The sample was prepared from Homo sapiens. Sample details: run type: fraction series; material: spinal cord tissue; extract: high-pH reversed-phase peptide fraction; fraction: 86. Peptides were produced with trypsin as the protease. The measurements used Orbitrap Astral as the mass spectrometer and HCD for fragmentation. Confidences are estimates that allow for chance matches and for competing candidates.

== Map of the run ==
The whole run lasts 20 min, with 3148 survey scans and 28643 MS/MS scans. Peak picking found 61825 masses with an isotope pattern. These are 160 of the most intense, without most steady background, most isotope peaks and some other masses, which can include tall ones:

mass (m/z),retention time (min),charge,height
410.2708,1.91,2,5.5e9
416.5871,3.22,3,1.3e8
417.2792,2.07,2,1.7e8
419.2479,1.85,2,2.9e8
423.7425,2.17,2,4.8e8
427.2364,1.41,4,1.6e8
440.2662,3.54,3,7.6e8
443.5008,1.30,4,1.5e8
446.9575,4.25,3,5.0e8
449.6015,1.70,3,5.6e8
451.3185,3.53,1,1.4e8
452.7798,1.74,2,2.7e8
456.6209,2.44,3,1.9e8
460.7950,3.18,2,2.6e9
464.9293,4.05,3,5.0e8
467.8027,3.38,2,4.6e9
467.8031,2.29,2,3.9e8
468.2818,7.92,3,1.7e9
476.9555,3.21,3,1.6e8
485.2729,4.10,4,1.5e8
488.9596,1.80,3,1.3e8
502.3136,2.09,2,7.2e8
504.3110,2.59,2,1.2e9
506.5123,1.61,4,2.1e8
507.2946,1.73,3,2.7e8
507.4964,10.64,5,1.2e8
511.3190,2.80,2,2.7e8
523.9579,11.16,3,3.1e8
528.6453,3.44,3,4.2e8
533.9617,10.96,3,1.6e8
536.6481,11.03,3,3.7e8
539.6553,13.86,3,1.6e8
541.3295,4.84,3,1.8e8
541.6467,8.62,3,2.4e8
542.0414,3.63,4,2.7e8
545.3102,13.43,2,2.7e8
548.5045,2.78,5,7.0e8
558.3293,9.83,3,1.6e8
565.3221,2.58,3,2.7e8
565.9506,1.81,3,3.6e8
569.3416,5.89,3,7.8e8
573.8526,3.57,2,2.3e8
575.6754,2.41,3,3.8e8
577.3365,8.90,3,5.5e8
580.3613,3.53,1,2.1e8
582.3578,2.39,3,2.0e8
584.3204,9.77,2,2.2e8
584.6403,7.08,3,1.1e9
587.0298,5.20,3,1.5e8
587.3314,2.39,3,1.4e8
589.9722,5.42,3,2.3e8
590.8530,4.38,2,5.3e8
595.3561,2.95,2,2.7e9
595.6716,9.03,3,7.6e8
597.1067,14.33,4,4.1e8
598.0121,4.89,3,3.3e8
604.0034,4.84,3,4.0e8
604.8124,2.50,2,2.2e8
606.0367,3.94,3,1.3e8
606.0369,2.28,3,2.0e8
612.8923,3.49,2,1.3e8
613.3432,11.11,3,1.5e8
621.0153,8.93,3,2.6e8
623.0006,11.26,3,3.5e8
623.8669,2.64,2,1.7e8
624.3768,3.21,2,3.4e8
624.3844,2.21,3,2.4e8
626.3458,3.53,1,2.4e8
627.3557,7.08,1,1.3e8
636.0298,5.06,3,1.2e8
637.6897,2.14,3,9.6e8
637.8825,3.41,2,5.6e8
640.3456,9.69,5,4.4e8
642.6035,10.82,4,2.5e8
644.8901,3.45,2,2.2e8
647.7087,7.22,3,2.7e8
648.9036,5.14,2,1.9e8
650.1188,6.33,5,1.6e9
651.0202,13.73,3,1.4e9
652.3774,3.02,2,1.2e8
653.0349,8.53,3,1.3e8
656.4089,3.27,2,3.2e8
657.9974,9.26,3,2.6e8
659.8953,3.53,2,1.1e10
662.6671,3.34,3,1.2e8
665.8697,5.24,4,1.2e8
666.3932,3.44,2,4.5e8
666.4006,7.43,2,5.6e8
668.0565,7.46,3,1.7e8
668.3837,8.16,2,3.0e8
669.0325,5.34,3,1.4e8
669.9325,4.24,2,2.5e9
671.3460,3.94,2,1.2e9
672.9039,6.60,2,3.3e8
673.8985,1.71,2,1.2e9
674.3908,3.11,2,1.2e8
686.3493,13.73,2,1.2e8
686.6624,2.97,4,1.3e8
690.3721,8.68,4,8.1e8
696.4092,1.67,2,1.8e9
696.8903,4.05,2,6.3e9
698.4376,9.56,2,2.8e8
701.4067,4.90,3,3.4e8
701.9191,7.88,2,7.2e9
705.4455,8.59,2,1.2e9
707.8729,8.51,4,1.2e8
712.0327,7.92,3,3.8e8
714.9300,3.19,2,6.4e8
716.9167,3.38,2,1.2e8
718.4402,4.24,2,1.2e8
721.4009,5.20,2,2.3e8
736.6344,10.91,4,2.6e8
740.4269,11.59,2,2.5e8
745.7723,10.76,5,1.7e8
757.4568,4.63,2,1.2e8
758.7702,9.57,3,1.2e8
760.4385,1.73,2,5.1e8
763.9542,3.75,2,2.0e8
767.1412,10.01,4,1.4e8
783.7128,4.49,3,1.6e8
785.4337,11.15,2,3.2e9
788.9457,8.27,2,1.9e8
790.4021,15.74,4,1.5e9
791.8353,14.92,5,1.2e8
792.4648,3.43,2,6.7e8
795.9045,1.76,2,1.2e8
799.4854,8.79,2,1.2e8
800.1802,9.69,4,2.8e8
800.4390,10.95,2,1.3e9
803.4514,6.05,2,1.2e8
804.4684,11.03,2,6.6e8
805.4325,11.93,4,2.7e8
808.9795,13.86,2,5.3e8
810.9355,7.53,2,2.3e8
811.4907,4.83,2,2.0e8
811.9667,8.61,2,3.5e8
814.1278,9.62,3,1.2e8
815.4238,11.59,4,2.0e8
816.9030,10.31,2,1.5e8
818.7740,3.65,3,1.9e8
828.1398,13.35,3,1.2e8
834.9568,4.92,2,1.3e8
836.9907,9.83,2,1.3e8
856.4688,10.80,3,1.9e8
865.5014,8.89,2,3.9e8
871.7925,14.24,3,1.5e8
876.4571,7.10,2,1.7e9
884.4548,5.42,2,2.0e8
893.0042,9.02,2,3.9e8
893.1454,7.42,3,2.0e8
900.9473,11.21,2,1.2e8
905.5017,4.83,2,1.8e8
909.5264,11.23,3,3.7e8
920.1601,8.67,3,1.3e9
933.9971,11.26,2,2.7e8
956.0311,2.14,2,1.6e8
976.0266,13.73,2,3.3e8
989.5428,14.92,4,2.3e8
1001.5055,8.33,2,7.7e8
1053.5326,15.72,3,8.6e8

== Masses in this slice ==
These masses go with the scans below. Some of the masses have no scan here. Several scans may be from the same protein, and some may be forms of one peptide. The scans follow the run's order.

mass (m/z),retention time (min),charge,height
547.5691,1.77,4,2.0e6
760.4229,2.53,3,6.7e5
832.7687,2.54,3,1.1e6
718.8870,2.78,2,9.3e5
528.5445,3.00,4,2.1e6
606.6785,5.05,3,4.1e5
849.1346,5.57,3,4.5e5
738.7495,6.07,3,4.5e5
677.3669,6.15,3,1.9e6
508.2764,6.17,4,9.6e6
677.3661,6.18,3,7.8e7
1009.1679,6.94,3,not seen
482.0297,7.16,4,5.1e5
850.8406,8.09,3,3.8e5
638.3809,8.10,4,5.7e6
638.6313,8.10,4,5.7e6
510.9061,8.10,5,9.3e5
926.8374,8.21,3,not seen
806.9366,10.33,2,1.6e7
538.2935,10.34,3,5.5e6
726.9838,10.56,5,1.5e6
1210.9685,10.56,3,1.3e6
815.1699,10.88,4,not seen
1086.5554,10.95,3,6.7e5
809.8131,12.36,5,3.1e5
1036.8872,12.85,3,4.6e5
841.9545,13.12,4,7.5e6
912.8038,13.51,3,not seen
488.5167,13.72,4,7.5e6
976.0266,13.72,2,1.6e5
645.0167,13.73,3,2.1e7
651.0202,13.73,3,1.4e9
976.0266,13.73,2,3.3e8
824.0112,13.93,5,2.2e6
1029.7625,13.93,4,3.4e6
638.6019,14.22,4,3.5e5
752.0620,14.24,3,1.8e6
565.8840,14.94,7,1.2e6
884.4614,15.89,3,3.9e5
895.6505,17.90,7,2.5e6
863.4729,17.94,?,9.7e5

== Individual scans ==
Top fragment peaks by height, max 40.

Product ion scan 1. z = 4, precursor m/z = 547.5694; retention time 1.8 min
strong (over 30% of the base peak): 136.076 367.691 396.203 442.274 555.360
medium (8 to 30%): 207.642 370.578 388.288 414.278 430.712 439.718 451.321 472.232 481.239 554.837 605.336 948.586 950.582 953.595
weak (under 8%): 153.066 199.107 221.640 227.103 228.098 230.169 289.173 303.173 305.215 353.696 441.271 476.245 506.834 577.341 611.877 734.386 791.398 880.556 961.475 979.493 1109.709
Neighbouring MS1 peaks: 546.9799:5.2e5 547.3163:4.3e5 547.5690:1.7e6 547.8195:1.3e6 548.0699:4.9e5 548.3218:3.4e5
Potential peptides:
- (tmtpro)-HYEGSTVPEK(tmtpro)K(tmtpro) (0.99)
Interpreted peaks: 136.076: imm Y | 199.107: internal PE-CO | 221.640: b1^2 | 227.103: internal PE | 303.173: b2^2 | 305.215: intact tag | 367.691: b3^2 | 370.578: y4^3 | 396.203: b4^2 | 414.278: a1 | 430.712: b5-H2O^2 | 439.718: b5^2 | 442.274: b1 | 451.321: y1 | 481.239: b6-H2O^2 | 506.834: y3^2 | 555.360: y4^2 | 577.341: a2 | 605.336: b2 | 734.386: b3 | 791.398: b4 | 961.475: b6-H2O | 979.493: b6 | 1109.709: y4

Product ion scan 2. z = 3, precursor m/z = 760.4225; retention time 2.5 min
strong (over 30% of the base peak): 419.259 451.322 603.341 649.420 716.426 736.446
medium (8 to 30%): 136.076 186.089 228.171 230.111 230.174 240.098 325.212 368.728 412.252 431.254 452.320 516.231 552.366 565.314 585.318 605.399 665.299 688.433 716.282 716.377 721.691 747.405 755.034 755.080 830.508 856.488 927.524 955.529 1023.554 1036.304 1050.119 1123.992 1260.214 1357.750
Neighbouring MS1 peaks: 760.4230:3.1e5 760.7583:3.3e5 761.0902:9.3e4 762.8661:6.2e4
Potential peptides:
- (tmtpro)-NPSLR(cit)AQGGQTQSPTK(tmtpro) (0.80)
- (tmtpro)-NPSLRAQ(deam)GGQTQSPTK(tmtpro) (0.05)
The peaks do not settle the modification site.
Interpreted peaks for the leading candidate: 186.089: internal QG | 230.111: internal QT | 325.212: y3^2 | 368.728: y4^2 | 419.259: b1 | 451.322: y1 | 552.366: y2 | 565.314: b8^2 | 585.318: b9-NH3^2 | 603.341: b3 | 649.420: y3 | 688.433: a4 | 716.426: b4 | 736.446: y4 | 856.488: b5-NH3 | 927.524: b6-NH3

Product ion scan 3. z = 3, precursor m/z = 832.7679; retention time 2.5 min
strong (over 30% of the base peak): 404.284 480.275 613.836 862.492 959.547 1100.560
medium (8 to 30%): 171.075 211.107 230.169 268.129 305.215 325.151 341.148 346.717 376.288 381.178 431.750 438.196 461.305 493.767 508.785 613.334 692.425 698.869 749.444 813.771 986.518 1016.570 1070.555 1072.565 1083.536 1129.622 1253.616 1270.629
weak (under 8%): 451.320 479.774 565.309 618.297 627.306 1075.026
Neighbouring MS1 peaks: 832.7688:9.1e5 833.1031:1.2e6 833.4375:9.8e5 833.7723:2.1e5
Potential peptides:
- (tmtpro)-VGPP(ox)GSNGNP(ox)GPP(ox)GPP(ox)GPSGK(tmtpro) (0.65)
Interpreted peaks: 171.075: internal P(ox)G | 211.107: internal PP(ox) | 268.129: internal GPP(ox) | 305.215: intact tag | 325.151: internal GPP(ox)G | 346.717: y4^2 | 376.288: a1 | 381.178: internal P(ox)GPP(ox) | 404.284: b1 | 431.750: y6^2 | 438.196: internal P(ox)GPP(ox)G | 451.320: y1 | 461.305: b2 | 480.275: y7^2 | 508.785: y8^2 | 565.309: y9^2 | 613.836: y10^2 | 692.425: y4 | 698.869: y12^2 | 749.444: y5 | 862.492: y6 | 959.547: y7 | 986.518: b8 | 1016.570: y8 | 1072.565: a9 | 1083.536: b9-NH3 | 1100.560: b9 | 1129.622: y9 | 1253.616: b11-NH3 | 1270.629: b11

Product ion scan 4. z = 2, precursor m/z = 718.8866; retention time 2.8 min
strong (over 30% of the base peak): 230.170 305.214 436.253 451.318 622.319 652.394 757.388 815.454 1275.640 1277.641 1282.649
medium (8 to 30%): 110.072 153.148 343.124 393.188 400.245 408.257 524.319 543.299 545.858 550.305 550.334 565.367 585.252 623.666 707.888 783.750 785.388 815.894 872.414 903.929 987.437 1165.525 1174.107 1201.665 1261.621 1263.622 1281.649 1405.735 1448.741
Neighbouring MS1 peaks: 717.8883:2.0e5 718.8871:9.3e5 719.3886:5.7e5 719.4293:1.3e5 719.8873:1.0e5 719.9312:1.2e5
Potential peptides:
- (tmtpro)-MADYSNK(tmtpro) (0.99)
Interpreted peaks: 305.214: intact tag | 408.257: a1 | 436.253: b1 | 451.318: y1 | 565.367: y2 | 622.319: b3 | 652.394: y3 | 757.388: a4 | 785.388: b4 | 815.454: y4 | 872.414: b5

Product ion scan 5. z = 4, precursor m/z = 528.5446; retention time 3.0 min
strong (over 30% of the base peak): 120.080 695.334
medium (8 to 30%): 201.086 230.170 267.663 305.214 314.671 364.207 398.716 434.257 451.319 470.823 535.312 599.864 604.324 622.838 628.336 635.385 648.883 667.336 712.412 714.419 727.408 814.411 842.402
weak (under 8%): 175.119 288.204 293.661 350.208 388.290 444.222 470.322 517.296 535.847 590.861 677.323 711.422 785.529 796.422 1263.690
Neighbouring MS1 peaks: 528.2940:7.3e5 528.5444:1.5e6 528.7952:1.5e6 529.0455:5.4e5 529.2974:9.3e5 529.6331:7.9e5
Potential peptides:
- (tmtpro)-ETC(cam)FAEEGK(tmtpro)K(tmtpro) (0.99)
Interpreted peaks: 120.080: imm F | 201.086: internal AE | 305.214: intact tag | 434.257: b1 | 451.319: y1 | 470.823: y3^2 | 517.296: b2-H2O | 590.861: y5-H2O^2 | 599.864: y5^2 | 635.385: y6^2 | 667.336: a3 | 677.323: b3-H2O | 695.334: b3 | 814.411: a4 | 842.402: b4

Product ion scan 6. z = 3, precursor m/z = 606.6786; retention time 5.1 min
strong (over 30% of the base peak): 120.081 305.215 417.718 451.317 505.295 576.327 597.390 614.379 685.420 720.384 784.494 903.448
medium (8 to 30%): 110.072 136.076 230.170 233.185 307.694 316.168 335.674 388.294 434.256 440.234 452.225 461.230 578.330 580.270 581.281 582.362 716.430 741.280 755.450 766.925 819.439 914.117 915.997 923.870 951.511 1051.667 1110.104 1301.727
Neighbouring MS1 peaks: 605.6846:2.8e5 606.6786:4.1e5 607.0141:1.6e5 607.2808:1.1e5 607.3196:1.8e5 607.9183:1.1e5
Potential peptides:
- (tmtpro)-SQELQSGVAYK(tmtpro) (0.40)
Interpreted peaks: 136.076: imm Y | 305.215: intact tag | 307.694: y2^2 | 451.317: y1 | 614.379: y2 | 685.420: y3 | 784.494: y4

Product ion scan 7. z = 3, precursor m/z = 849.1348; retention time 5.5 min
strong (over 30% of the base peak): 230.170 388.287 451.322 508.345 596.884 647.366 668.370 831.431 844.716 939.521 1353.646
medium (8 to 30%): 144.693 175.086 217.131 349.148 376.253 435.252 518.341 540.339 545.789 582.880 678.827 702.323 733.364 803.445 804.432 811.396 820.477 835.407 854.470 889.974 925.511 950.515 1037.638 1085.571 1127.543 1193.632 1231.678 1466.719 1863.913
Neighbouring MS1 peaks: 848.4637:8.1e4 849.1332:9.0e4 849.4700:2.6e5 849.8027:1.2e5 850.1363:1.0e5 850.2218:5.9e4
Potential peptides:
- (tmtpro)-AVGDK(tmtpro)LPEC(cam)EAVC(cam)GK(tmtpro) (0.99)
Interpreted peaks: 376.253: b1 | 451.322: y1 | 508.345: y2 | 540.339: b5^2 | 596.884: b6^2 | 647.366: b4 | 668.370: y3 | 854.470: b10^2 | 889.974: b11^2 | 939.521: b12^2 | 1085.571: y14^2 | 1127.543: y7 | 1353.646: y9 | 1466.719: y10

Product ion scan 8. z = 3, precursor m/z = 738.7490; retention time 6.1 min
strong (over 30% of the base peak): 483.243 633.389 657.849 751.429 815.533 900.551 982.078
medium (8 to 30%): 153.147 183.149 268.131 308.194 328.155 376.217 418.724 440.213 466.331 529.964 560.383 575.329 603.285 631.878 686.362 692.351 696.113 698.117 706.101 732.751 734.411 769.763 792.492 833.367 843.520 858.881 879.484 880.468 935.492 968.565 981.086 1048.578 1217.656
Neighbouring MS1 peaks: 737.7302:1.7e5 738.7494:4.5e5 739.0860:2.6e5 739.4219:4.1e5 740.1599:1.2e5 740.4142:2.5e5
Potential peptides:
- (tmtpro)-GLTGPIGPP(ox)GPAGANGEK(tmtpro) (0.35)
Interpreted peaks: 268.131: internal GPP(ox) | 376.217: y4^2 | 633.389: b4 | 657.849: y11^2 | 686.362: y12^2 | 732.751: precursor-H2O^3 | 734.411: y4-NH3 | 751.429: y4 | 815.533: a6 | 843.520: b6 | 879.484: y6 | 900.551: b7 | 1217.656: y10

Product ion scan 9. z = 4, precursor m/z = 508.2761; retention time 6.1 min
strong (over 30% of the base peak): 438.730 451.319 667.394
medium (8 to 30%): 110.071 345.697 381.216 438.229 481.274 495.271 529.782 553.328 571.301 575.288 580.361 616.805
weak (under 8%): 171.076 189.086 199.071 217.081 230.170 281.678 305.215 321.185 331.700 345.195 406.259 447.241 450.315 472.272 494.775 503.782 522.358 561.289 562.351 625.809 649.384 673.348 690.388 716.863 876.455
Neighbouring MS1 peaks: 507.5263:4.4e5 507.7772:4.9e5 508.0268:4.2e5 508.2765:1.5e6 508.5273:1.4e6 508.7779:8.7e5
Potential peptides:
- (tmtpro)-TFHADIC(cam)TLSEK(tmtpro) (0.99)
Interpreted peaks: 110.071: imm H | 189.086: internal SE-CO | 199.071: internal SE-H2O | 217.081: internal SE | 281.678: y2-H2O^2 | 305.215: intact tag | 345.697: b3^2 | 381.216: b4^2 | 406.259: b1 | 438.730: b5^2 | 451.319: y1 | 495.271: b6^2 | 553.328: b2 | 562.351: y2-H2O | 575.288: b7^2 | 580.361: y2 | 616.805: b8-H2O^2 | 625.809: b8^2 | 649.384: y3-H2O | 667.394: y3 | 673.348: b9-H2O^2 | 690.388: b3 | 716.863: b10-H2O^2 | 876.455: b5

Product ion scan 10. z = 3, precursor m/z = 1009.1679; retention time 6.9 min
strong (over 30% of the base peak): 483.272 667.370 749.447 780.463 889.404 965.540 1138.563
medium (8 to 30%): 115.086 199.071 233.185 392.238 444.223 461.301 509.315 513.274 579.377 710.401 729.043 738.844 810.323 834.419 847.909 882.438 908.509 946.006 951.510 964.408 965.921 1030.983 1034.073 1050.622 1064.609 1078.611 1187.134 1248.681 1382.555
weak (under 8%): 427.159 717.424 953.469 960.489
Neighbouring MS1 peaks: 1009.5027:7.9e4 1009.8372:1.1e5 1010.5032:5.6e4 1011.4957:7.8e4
Potential peptides:
- (tmtpro)-GFTGLQGLP(ox)GP(ox)P(ox)GPSGDQGASGPAGPSGPR (0.20)
- (tmtpro)-GFTGLQGLP(ox)GPP(ox)GP(ox)SGDQGASGPAGPSGPR (0.20)
The peaks do not settle the modification site.
Interpreted peaks for the leading candidate: 513.274: y5 | 667.370: b4 | 738.844: y17-H2O^2 | 780.463: b5 | 882.438: y10 | 889.404: y20^2 | 908.509: b6 | 953.469: y11 | 965.540: b7 | 965.921: y22-NH3^2 | 1030.983: y23^2 | 1050.622: a8 | 1078.611: b8 | 1138.563: y13 | 1248.681: b10

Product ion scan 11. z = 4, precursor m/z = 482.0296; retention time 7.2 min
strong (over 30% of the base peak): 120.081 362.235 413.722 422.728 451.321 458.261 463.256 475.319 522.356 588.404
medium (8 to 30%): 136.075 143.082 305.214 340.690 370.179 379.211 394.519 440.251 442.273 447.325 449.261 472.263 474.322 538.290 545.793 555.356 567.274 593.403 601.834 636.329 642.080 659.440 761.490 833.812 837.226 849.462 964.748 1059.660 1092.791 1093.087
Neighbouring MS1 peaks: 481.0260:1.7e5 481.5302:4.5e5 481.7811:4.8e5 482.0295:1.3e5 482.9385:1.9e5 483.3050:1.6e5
Potential peptides:
- (tmtpro)-HISDSVFLEAAK(tmtpro) (0.99)
Interpreted peaks: 120.081: imm F | 143.082: internal AA | 305.214: intact tag | 379.211: b4^2 | 413.722: b5-H2O^2 | 422.728: b5^2 | 442.273: b1 | 451.321: y1 | 463.256: b6-H2O^2 | 472.263: b6^2 | 522.356: y2 | 545.793: b7^2 | 555.356: b2 | 593.403: y3

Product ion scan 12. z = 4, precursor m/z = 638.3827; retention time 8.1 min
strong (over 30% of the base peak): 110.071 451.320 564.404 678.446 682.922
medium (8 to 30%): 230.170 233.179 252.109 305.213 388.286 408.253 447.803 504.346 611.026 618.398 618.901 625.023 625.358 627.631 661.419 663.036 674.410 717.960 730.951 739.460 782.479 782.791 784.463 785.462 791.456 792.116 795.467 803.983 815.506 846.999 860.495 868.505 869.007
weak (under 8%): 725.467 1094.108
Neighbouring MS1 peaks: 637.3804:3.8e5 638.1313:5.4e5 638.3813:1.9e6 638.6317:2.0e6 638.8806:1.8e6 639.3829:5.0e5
Potential peptides:
- (tmtpro)-K(tmtpro)R(cit)ILDEIEEHNIK(tmtpro) (0.90)
Interpreted peaks: 110.071: imm H | 252.109: internal HN | 305.213: intact tag | 408.253: y4^2 | 447.803: b2^2 | 451.320: y1 | 504.346: b3^2 | 564.404: y2 | 618.398: b5^2 | 618.901: b5^2+i | 625.023: b10^3 | 625.358: b10^3+i | 661.419: y3-NH3 | 663.036: b11^3 | 674.410: b6-NH3^2 | 678.446: y3 | 682.922: b6^2 | 730.951: b7-NH3^2 | 739.460: b7^2 | 795.467: b8-NH3^2 | 803.983: b8^2 | 815.506: y4 | 868.505: b9^2 | 869.007: b9^2+i

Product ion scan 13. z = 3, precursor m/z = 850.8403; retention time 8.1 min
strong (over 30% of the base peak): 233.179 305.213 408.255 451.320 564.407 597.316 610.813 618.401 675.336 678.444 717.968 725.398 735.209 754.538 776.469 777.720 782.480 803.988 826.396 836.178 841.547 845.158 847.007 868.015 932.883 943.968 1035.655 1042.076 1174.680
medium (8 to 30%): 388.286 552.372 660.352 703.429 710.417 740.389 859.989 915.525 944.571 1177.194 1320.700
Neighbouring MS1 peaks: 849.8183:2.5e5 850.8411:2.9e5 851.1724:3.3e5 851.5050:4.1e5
Same neutral mass as scan 12, in a different charge state and at about the same time. Recurring here: that scan's b5^2, b8^2, y1, y2, y3 and y4^2.
Potential peptides:
- (tmtpro)-K(tmtpro)R(cit)ILDEIEEHNIK(tmtpro) (0.85)
Interpreted peaks: 305.213: intact tag | 408.255: y4^2 | 451.320: y1 | 552.372: b4-NH3^2 | 564.407: y2 | 618.401: b5^2 | 678.444: y3 | 803.988: b8^2 | 845.158: precursor-NH3^3 | 859.989: b9-NH3^2 | 1042.076: b12-NH3^2

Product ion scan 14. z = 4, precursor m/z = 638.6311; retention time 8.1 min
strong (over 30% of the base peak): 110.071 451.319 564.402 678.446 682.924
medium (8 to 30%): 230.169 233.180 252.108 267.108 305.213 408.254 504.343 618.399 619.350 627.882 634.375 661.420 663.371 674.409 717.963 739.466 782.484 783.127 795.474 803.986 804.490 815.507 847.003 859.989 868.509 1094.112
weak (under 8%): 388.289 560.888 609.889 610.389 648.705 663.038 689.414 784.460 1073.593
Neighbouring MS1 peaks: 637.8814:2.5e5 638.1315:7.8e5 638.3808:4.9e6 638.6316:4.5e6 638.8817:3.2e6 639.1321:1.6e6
Potential peptides:
- (tmtpro)-K(tmtpro)RILDEIEEHNIK(tmtpro) picked at isotope +2 (0.50)
Interpreted peaks: 110.071: imm H | 252.108: internal HN | 267.108: internal EH | 305.213: intact tag | 408.254: y4^2 | 451.319: y1 | 564.402: y2 | 661.420: y3-NH3 | 678.446: y3 | 815.507: y4 | 1073.593: y6

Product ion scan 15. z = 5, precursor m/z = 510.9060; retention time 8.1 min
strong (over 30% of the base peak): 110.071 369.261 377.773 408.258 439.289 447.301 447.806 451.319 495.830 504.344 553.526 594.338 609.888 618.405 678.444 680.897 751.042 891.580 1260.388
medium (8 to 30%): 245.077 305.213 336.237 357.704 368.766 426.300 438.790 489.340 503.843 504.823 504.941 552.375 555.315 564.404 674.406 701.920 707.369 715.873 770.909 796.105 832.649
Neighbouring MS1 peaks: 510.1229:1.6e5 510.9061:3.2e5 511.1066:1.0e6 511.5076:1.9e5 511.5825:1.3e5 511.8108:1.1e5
The same neutral mass as scan 13, in a different charge state and at about the same time. Recurring here: that scan's b5^2, y1, y2, y3 and y4^2.
Potential peptides:
- (tmtpro)-K(tmtpro)R(cit)ILDEIEEHNIK(tmtpro) (0.90)
Interpreted peaks: 110.071: imm H | 245.077: internal DE | 305.213: intact tag | 369.261: b1^2 | 408.258: y4^2 | 439.289: b2-NH3^2 | 447.806: b2^2 | 451.319: y1 | 495.830: b3-NH3^2 | 504.344: b3^2 | 552.375: b4-NH3^2 | 564.404: y2 | 609.888: b5-NH3^2 | 618.405: b5^2 | 674.406: b6-NH3^2 | 678.444: y3 | 707.369: y9-NH3^2 | 715.873: y9^2

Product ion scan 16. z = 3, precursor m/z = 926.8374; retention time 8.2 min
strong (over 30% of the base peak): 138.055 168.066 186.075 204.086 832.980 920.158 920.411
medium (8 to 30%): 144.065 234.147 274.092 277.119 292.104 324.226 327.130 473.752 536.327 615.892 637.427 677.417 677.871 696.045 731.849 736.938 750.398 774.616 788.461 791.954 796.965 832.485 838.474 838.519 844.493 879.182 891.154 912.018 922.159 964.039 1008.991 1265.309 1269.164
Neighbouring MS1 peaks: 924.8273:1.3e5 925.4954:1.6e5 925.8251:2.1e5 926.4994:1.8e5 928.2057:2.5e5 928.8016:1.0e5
Potential peptides: unidentified

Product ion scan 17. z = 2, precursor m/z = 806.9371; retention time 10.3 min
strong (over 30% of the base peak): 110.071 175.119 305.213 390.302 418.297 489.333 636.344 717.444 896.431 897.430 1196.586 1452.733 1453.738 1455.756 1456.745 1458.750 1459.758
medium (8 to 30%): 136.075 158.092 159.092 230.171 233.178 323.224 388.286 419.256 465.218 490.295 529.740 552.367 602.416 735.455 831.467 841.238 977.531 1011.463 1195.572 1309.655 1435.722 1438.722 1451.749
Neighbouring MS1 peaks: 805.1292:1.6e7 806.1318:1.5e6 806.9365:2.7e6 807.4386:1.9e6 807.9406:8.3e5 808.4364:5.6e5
Potential peptides:
- (tmtpro)-LALDMEINAYR (0.99)
Interpreted peaks: 136.075: imm Y | 158.092: y1-NH3 | 175.119: y1 | 305.213: intact tag | 390.302: a1 | 418.297: b1 | 489.333: b2 | 602.416: b3 | 636.344: y5 | 717.444: b4 | 896.431: y7 | 977.531: b6 | 1011.463: y8 | 1195.572: y10

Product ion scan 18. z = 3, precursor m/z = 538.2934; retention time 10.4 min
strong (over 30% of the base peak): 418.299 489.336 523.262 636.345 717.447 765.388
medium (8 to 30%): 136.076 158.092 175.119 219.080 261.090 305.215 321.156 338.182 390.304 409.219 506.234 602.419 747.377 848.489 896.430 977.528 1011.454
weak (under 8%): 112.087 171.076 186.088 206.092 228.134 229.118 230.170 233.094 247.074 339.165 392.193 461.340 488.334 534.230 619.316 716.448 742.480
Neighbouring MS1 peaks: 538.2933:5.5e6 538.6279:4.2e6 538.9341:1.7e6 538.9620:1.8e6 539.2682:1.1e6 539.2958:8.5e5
The same neutral mass as scan 17, at another charge and at about the same time. Recurring here: scan 17's b2, b3, b4, b6, y1, y5, y7 and y8.
Potential peptides:
- (tmtpro)-LALDMEINAYR (0.99)
Interpreted peaks: 112.087: imm R-NH3 | 136.076: imm Y | 158.092: y1-NH3 | 175.119: y1 | 186.088: internal NA | 219.080: internal DM-CO | 228.134: internal IN | 229.118: internal LD | 233.094: internal ME-CO | 247.074: internal DM | 261.090: internal ME | 305.215: intact tag | 321.156: y2-NH3 | 338.182: y2 | 390.304: a1 | 392.193: y3-NH3 | 409.219: y3 | 418.299: b1 | 461.340: a2 | 489.336: b2 | 506.234: y8^2 | 523.262: y4 | 602.419: b3 | 619.316: y5-NH3 | 636.345: y5 | 717.447: b4 | 747.377: y6-H2O | 765.388: y6 | 848.489: b5 | 896.430: y7 | 977.528: b6 | 1011.454: y8

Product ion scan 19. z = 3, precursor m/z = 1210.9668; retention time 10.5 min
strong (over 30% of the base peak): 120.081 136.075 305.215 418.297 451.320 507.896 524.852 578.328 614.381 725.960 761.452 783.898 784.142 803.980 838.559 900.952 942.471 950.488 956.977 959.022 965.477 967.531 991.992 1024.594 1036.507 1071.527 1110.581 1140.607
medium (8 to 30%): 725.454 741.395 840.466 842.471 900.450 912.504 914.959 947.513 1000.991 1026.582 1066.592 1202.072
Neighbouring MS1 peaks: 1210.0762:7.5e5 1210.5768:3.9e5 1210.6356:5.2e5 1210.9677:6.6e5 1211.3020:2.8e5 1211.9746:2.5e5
Potential peptides:
- (tmtpro)-TK(tmtpro)PIWTRN(deam)PDDITNEEYGEFYK(tmtpro) picked at isotope +1 (0.80)
Interpreted peaks: 120.081: imm F | 136.075: imm Y | 305.215: intact tag | 451.320: y1 | 524.852: b4^2 | 614.381: y2 | 761.452: y3 | 803.980: b8^2 | 838.559: b2 | 947.513: y5 | 959.022: b11-NH3^2 | 967.531: b11^2 | 1110.581: y6

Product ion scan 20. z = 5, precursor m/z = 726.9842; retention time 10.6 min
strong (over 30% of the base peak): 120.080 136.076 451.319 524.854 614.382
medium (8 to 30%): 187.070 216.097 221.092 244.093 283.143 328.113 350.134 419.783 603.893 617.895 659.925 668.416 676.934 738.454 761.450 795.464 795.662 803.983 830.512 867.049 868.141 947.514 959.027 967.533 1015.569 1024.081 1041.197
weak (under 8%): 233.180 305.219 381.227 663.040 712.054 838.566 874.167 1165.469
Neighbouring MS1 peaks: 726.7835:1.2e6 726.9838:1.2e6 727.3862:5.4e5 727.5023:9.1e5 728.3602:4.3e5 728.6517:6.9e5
Potential peptides:
- (tmtpro)-TK(tmtpro)PIWTRN(deam)PDDITNEEYGEFYK(tmtpro) picked at isotope +1 (0.85)
Interpreted peaks: 120.080: imm F | 136.076: imm Y | 187.070: internal GE | 216.097: internal TN | 221.092: internal YG | 244.093: internal NE | 328.113: internal N(deam)PD | 350.134: internal EYG | 381.227: y3^2 | 419.783: b2^2 | 451.319: y1 | 524.854: b4^2 | 614.382: y2 | 617.895: b5^2 | 668.416: b6^2 | 761.450: y3 | 795.464: b8-NH3^2 | 803.983: b8^2 | 838.566: b2 | 947.514: y5 | 959.027: b11-NH3^2 | 967.533: b11^2 | 1015.569: b12-NH3^2 | 1024.081: b12^2

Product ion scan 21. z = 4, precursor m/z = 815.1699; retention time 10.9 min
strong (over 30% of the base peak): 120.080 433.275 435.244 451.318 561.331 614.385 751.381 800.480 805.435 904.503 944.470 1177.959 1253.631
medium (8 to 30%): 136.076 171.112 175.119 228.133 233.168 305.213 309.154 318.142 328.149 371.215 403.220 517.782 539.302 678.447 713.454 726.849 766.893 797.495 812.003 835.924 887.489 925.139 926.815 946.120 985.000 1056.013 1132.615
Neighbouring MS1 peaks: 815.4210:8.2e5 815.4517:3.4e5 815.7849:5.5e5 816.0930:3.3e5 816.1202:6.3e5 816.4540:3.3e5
Potential peptides:
- (tmtpro)-QQPTQFINPETPGYVGFANLPN(deam)QVHR (0.85)
Interpreted peaks: 120.080: imm F | 136.076: imm Y | 175.119: y1 | 305.213: intact tag | 318.142: internal PGY | 328.149: internal PET | 433.275: b1 | 539.302: y4 | 561.331: b2 | 751.381: y6 | 887.489: b5 | 1056.013: y19^2 | 1253.631: y11

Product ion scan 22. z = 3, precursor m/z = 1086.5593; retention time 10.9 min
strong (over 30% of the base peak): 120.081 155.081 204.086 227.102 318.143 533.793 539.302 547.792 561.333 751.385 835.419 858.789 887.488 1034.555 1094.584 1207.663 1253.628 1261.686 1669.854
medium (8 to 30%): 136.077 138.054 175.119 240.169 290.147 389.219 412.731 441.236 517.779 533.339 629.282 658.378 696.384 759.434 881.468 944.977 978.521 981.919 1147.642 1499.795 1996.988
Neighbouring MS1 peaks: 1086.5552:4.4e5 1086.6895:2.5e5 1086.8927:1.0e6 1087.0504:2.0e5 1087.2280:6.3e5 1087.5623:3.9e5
Same neutral mass as scan 21, at another charge and at about the same time. The peaks in common include scan 21's b2, b5, y1, y4, y6 and y11.
Potential peptides:
- (tmtpro)-QQPTQFINPETPGYVGFANLPN(deam)QVHR (0.98)
Interpreted peaks: 120.081: imm F | 136.077: imm Y | 155.081: internal PG | 175.119: y1 | 227.102: internal PE | 318.143: internal PGY | 389.219: internal QFI | 533.339: a2 | 539.302: y4 | 561.333: b2 | 658.378: b3 | 751.385: y6 | 759.434: b4 | 835.419: y15^2 | 887.488: b5 | 978.521: y8 | 1034.555: b6 | 1147.642: b7 | 1253.628: y11 | 1261.686: b8 | 1669.854: y15 | 1996.988: y18

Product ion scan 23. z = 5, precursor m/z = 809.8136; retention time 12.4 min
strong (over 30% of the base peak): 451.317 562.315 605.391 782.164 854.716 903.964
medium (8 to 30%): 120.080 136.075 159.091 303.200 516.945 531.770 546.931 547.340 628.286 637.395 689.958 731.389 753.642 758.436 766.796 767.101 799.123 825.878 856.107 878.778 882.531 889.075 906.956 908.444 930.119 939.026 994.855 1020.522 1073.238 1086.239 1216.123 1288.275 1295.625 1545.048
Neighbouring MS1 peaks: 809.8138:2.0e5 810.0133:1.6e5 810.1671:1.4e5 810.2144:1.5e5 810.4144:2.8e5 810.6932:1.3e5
Potential peptides:
- (tmtpro)-QEPVQFGEIGGHTQINYVQWYEC(cam)GTTIPGK(tmtpro) (0.60)
Interpreted peaks: 120.080: imm F | 136.075: imm Y | 159.091: imm W | 303.200: y3^2 | 451.317: y1 | 562.315: b2 | 605.391: y3 | 758.436: b4 | 906.956: b14^2 | 1020.522: b16^2

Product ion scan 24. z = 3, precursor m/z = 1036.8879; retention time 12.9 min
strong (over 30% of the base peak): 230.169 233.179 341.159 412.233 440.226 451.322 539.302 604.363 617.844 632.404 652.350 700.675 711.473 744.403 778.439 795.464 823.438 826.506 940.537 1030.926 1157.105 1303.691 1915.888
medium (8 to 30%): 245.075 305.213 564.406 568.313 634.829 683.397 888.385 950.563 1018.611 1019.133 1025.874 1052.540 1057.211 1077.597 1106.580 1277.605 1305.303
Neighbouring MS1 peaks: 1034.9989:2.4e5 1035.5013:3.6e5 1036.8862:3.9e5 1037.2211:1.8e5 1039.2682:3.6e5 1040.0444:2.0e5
Potential peptides:
- (tmtpro)-GRLYPWGVVEVENPEHNDFLK(tmtpro) picked at isotope +2 (0.60)
- (tmtpro)-GRLYPWGVVEVEN(deam)PEHNDFLK(tmtpro) picked at isotope +1 (0.25)
A deamidated peptide is hard to tell from a heavier isotope of the unmodified one.
Interpreted peaks for the leading candidate: 305.213: intact tag | 341.159: internal PWG | 440.226: internal PWGV | 451.322: y1 | 539.302: b6^2 | 564.406: y2 | 652.350: y8^2 | 711.473: y3 | 823.438: y11^2 | 826.506: y4 | 940.537: y5 | 1077.597: b6 | 1157.105: y17^2 | 1303.691: y8

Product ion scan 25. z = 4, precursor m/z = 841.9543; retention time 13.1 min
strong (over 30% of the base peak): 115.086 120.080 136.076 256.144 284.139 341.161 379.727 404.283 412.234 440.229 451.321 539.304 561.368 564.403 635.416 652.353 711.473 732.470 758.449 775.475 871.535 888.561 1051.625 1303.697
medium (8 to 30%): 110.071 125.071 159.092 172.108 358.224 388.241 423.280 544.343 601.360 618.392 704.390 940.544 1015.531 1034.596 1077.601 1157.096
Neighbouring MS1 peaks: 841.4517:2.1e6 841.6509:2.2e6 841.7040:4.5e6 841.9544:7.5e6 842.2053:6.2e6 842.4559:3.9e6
Potential peptides:
- (tmtpro)-VRGRLYPWGVVEVEN(deam)PEHNDFLK(tmtpro) picked at isotope +2 (0.75)
- (tmtpro)-VRGRLYPWGVVEVENPEHNDFLK(tmtpro) picked at isotope +3 (0.10)
A deamidated peptide is hard to tell from a heavier isotope of the unmodified one.
Interpreted peaks for the leading candidate: 110.071: imm H | 120.080: imm F | 136.076: imm Y | 159.092: imm W | 341.161: internal PWG | 404.283: b1 | 440.229: internal PWGV | 451.321: y1 | 539.304: y6^2 | 564.403: y2 | 652.353: y8^2 | 711.473: y3 | 940.544: y5 | 1077.601: y6 | 1303.697: y8

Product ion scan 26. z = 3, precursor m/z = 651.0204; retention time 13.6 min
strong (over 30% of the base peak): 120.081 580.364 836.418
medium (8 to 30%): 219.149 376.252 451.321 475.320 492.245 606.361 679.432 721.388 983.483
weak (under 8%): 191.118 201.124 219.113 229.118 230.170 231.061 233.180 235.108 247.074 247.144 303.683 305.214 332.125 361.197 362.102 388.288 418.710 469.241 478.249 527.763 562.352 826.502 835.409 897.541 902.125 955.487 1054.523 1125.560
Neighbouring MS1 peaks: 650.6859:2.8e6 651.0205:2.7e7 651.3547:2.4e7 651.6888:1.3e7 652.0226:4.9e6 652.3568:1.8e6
Potential peptides:
- (tmtpro)-AVMDDFAAFVEK(tmtpro) (0.99)
Interpreted peaks: 120.081: imm F | 191.118: internal FA-CO | 201.124: internal VE-CO | 219.113: internal FA | 219.149: internal FV-CO | 229.118: internal VE | 231.061: internal DD | 247.074: internal MD | 247.144: internal FV | 305.214: intact tag | 362.102: internal MDD | 376.252: b1 | 451.321: y1 | 475.320: b2 | 562.352: y2-H2O | 580.364: y2 | 606.361: b3 | 679.432: y3 | 721.388: b4 | 826.502: y4 | 836.418: b5 | 897.541: y5 | 955.487: a6 | 983.483: b6 | 1054.523: b7 | 1125.560: b8

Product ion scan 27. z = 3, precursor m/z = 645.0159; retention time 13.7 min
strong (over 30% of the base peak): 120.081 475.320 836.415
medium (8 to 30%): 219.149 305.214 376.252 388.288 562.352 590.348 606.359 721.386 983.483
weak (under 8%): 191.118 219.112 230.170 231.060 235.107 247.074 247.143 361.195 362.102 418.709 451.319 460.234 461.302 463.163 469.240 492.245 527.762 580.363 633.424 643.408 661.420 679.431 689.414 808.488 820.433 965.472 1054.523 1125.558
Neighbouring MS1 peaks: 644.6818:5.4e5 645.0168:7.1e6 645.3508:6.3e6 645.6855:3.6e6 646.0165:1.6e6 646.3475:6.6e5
Potential peptides: none found

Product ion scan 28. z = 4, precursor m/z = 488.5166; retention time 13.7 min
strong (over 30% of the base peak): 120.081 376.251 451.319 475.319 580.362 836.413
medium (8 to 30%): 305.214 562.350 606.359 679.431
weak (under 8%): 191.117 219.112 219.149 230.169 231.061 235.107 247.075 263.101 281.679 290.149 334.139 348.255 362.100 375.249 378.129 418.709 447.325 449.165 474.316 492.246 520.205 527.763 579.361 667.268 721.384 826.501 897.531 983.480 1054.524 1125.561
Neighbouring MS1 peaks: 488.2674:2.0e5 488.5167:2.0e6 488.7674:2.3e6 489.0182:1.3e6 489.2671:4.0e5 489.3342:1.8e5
Same neutral mass as scan 26, in a different charge state and at about the same time. Recurring here: scan 26's b6, b7, b8, y1, y2, y3, y4 and y5.
Potential peptides:
- (tmtpro)-AVMDDFAAFVEK(tmtpro) (0.99)
Interpreted peaks: 120.081: imm F | 191.117: internal FA-CO | 219.112: internal FA | 231.061: internal DD | 235.107: internal DF-CO | 247.075: internal MD | 263.101: internal DF | 281.679: y2-H2O^2 | 290.149: internal FAA | 305.214: intact tag | 334.139: internal DFA | 348.255: a1 | 362.100: internal MDD | 376.251: b1 | 378.129: internal DDF | 447.325: a2 | 449.165: internal DDFA | 451.319: y1 | 475.319: b2 | 562.350: y2-H2O | 580.362: y2 | 606.359: b3 | 679.431: y3 | 721.384: b4 | 826.501: y4 | 836.413: b5 | 897.531: y5 | 983.480: b6 | 1054.524: b7 | 1125.561: b8

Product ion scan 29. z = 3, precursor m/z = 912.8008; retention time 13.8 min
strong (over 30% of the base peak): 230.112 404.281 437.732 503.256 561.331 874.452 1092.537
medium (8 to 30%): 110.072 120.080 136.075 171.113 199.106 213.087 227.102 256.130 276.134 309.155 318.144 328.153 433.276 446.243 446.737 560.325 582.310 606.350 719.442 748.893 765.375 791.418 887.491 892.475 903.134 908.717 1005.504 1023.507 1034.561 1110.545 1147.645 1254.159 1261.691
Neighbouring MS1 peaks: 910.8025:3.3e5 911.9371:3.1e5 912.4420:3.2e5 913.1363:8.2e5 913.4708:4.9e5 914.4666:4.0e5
Relative to scan 21, the neutral mass is about 521.27 Da lighter. Recurring here: scan 21's b1, b2 and b5. Moved by the same mass: that scan's y6 to 230.112 (y2 here).
Potential peptides:
- (tmtpro)-QQPTQFINPETPGYVGFANLPN (0.90)
Interpreted peaks: 120.080: imm F | 136.075: imm Y | 213.087: y2-NH3 | 230.112: y2 | 256.130: internal TPG | 276.134: internal GFA | 318.144: internal PGY | 328.153: internal PET | 433.276: b1 | 446.243: internal FANL | 561.331: b2 | 887.491: b5 | 1034.561: b6 | 1147.645: b7 | 1261.691: b8

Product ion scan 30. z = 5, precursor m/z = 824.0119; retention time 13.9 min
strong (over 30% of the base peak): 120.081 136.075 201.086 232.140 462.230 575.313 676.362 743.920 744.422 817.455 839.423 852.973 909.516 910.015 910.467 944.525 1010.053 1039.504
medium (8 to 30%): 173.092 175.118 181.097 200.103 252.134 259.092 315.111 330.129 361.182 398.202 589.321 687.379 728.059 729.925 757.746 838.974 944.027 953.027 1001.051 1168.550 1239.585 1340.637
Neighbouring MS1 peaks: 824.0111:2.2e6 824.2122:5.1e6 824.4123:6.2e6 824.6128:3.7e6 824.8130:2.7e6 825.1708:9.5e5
Potential peptides:
- (tmtpro)-AMASINERPVIFALSNPTAQAEC(cam)TAEEAYTLTEGR (0.99)
Interpreted peaks: 120.081: imm F | 136.075: imm Y | 173.092: internal TA | 175.118: y1 | 181.097: y3^2 | 200.103: internal AQ | 201.086: internal AE | 232.140: y2 | 259.092: internal EE | 330.129: internal AEE | 361.182: y3 | 398.202: internal PTAQ | 462.230: y4 | 575.313: y5 | 589.321: b8^2 | 676.362: y6 | 687.379: b10^2 | 743.920: b11^2 | 744.422: b11^2+i | 817.455: b12^2 | 839.423: y7 | 852.973: b13^2 | 909.516: b14^2 | 910.015: b14^2+i | 910.467: y8 | 944.027: b15-H2O^2 | 944.525: b15-NH3^2 | 953.027: b15^2 | 1001.051: b16-H2O^2 | 1010.053: b16^2 | 1039.504: y9 | 1168.550: y10 | 1239.585: y11 | 1340.637: y12

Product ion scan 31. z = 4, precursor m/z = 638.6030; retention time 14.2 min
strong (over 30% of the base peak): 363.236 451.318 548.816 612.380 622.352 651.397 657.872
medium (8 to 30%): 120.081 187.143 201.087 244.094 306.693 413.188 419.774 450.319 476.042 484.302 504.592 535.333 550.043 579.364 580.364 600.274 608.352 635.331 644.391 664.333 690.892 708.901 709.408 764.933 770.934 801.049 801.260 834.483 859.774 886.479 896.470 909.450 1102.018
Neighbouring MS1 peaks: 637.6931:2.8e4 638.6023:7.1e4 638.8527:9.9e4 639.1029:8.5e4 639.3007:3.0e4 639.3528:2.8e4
Potential peptides:
- (tmtpro)-LGHILEEFATLQDEAEK(tmtpro) (0.99)
Interpreted peaks: 120.081: imm F | 201.087: internal EA | 244.094: internal QD | 306.693: b3^2 | 363.236: b4^2 | 419.774: b5^2 | 451.318: y1 | 484.302: b6^2 | 548.816: b7^2 | 580.364: y2 | 612.380: b3 | 622.352: b8^2 | 651.397: y3 | 657.872: b9^2 | 764.933: b11^2 | 886.479: b13^2

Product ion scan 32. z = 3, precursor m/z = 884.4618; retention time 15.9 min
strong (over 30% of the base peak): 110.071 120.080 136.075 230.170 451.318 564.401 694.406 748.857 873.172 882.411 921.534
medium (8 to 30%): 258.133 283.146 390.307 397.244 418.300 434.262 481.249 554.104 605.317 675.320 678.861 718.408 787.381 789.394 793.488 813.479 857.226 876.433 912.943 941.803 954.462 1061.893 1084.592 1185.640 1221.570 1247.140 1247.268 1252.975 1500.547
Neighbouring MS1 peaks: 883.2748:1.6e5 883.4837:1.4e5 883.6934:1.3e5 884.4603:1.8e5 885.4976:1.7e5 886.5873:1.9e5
Potential peptides:
- (tmtpro)-ENGIQDMEQFYELWLK(tmtpro) (0.90)
Interpreted peaks: 120.080: imm F | 136.075: imm Y | 434.262: b1 | 451.318: y1 | 564.401: y2 | 605.317: b3 | 718.408: b4 | 1221.570: b8

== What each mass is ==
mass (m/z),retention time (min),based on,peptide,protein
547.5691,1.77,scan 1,(tmtpro)-HYEGSTVPEK(tmtpro)K(tmtpro),HP
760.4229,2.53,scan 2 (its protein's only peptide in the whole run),(tmtpro)-NPSLR(cit)AQGGQTQSPTK(tmtpro) (site uncertain),CAP2 (rests on one peptide)
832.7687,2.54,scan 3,(tmtpro)-VGPP(ox)GSNGNP(ox)GPP(ox)GPP(ox)GPSGK(tmtpro) (uncertain),"COL2A1, if the peptide is right"
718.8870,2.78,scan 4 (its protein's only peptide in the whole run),(tmtpro)-MADYSNK(tmtpro),PDPR (rests on one peptide)
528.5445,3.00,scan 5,(tmtpro)-ETC(cam)FAEEGK(tmtpro)K(tmtpro),ALB
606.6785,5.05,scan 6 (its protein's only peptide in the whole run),(tmtpro)-SQELQSGVAYK(tmtpro) (only a guess),"NRAP, if the peptide is right (rests on one peptide)"
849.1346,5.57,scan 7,(tmtpro)-AVGDK(tmtpro)LPEC(cam)EAVC(cam)GK(tmtpro),HP (or a close relative)
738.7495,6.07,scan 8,(tmtpro)-GLTGPIGPP(ox)GPAGANGEK(tmtpro) (only a guess),"COL2A1, if the peptide is right"
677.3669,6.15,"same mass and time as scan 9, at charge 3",(tmtpro)-TFHADIC(cam)TLSEK(tmtpro),ALB
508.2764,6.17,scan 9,(tmtpro)-TFHADIC(cam)TLSEK(tmtpro),ALB
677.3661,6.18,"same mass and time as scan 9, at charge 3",(tmtpro)-TFHADIC(cam)TLSEK(tmtpro),ALB
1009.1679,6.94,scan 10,(tmtpro)-GFTGLQGLP(ox)GP(ox)P(ox)GPSGDQGASGPAGPSGPR (only a guess),"COL2A1, if the peptide is right"
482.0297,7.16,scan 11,(tmtpro)-HISDSVFLEAAK(tmtpro),ME2
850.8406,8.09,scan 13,(tmtpro)-K(tmtpro)R(cit)ILDEIEEHNIK(tmtpro),SEPTIN2
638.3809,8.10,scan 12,(tmtpro)-K(tmtpro)R(cit)ILDEIEEHNIK(tmtpro),SEPTIN2
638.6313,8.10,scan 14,(tmtpro)-K(tmtpro)RILDEIEEHNIK(tmtpro) picked at isotope +2 (uncertain),"SEPTIN2, if the peptide is right"
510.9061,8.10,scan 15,(tmtpro)-K(tmtpro)R(cit)ILDEIEEHNIK(tmtpro),SEPTIN2
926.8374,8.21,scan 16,unassigned,-
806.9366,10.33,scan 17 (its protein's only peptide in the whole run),(tmtpro)-LALDMEINAYR,LMNB2 (rests on one peptide)
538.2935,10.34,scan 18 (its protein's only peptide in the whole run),(tmtpro)-LALDMEINAYR,LMNB2 (rests on one peptide)
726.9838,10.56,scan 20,(tmtpro)-TK(tmtpro)PIWTRN(deam)PDDITNEEYGEFYK(tmtpro) picked at isotope +1,HSP90AA1
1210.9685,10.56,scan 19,(tmtpro)-TK(tmtpro)PIWTRN(deam)PDDITNEEYGEFYK(tmtpro) picked at isotope +1 (uncertain),"HSP90AA1, if the peptide is right"
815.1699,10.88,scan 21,(tmtpro)-QQPTQFINPETPGYVGFANLPN(deam)QVHR,SEPTIN2
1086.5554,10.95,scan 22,(tmtpro)-QQPTQFINPETPGYVGFANLPN(deam)QVHR,SEPTIN2
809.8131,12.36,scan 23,(tmtpro)-QEPVQFGEIGGHTQINYVQWYEC(cam)GTTIPGK(tmtpro) (uncertain),"ABI3BP, if the peptide is right"
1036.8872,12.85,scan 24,(tmtpro)-GRLYPWGVVEVENPEHNDFLK(tmtpro) picked at isotope +2 (uncertain),SEPTIN2
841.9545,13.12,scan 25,(tmtpro)-VRGRLYPWGVVEVEN(deam)PEHNDFLK(tmtpro) picked at isotope +2 (uncertain),SEPTIN2
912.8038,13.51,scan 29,(tmtpro)-QQPTQFINPETPGYVGFANLPN,SEPTIN2
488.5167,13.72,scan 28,(tmtpro)-AVMDDFAAFVEK(tmtpro),ALB
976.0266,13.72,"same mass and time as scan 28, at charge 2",(tmtpro)-AVMDDFAAFVEK(tmtpro),ALB
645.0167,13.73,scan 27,unassigned,-
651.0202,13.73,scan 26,(tmtpro)-AVMDDFAAFVEK(tmtpro),ALB
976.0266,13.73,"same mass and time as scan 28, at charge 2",(tmtpro)-AVMDDFAAFVEK(tmtpro),ALB
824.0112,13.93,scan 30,(tmtpro)-AMASINERPVIFALSNPTAQAEC(cam)TAEEAYTLTEGR,ME2
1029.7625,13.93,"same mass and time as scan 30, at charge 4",(tmtpro)-AMASINERPVIFALSNPTAQAEC(cam)TAEEAYTLTEGR,ME2
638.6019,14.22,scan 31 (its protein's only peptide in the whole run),(tmtpro)-LGHILEEFATLQDEAEK(tmtpro),NAA35 (rests on one peptide)
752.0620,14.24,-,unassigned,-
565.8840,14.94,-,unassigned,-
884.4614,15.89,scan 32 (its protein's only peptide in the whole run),(tmtpro)-ENGIQDMEQFYELWLK(tmtpro),ZC3H7A (rests on one peptide)
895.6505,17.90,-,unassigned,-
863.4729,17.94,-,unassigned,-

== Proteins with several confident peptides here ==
- Scans 1 and 7: 2 peptides of Haptoglobin (HP, P00738). These scans cover residues 137-151 and 312-322 of its 406 residues. 1 of the peptides could also come from a close relative.
- Scans 5, 9, 26 and 28: 3 peptides of Albumin (ALB, P02768). These scans cover residues 532-543, 570-581 and 589-598 of its 609 residues.
- Scans 11 and 30: 2 peptides of NAD-dependent malic enzyme, mitochondrial (ME2, P23368). These scans cover residues 406-440 and 485-496 of its 584 residues.
- Scans 12, 13, 15, 21, 22, 24, 25 and 29: 5 peptides of Septin-2 (SEPTIN2, Q15019). These scans cover residues 4-29, 197-209 and 253-275 of its 361 residues. Scan 14 may belong here too.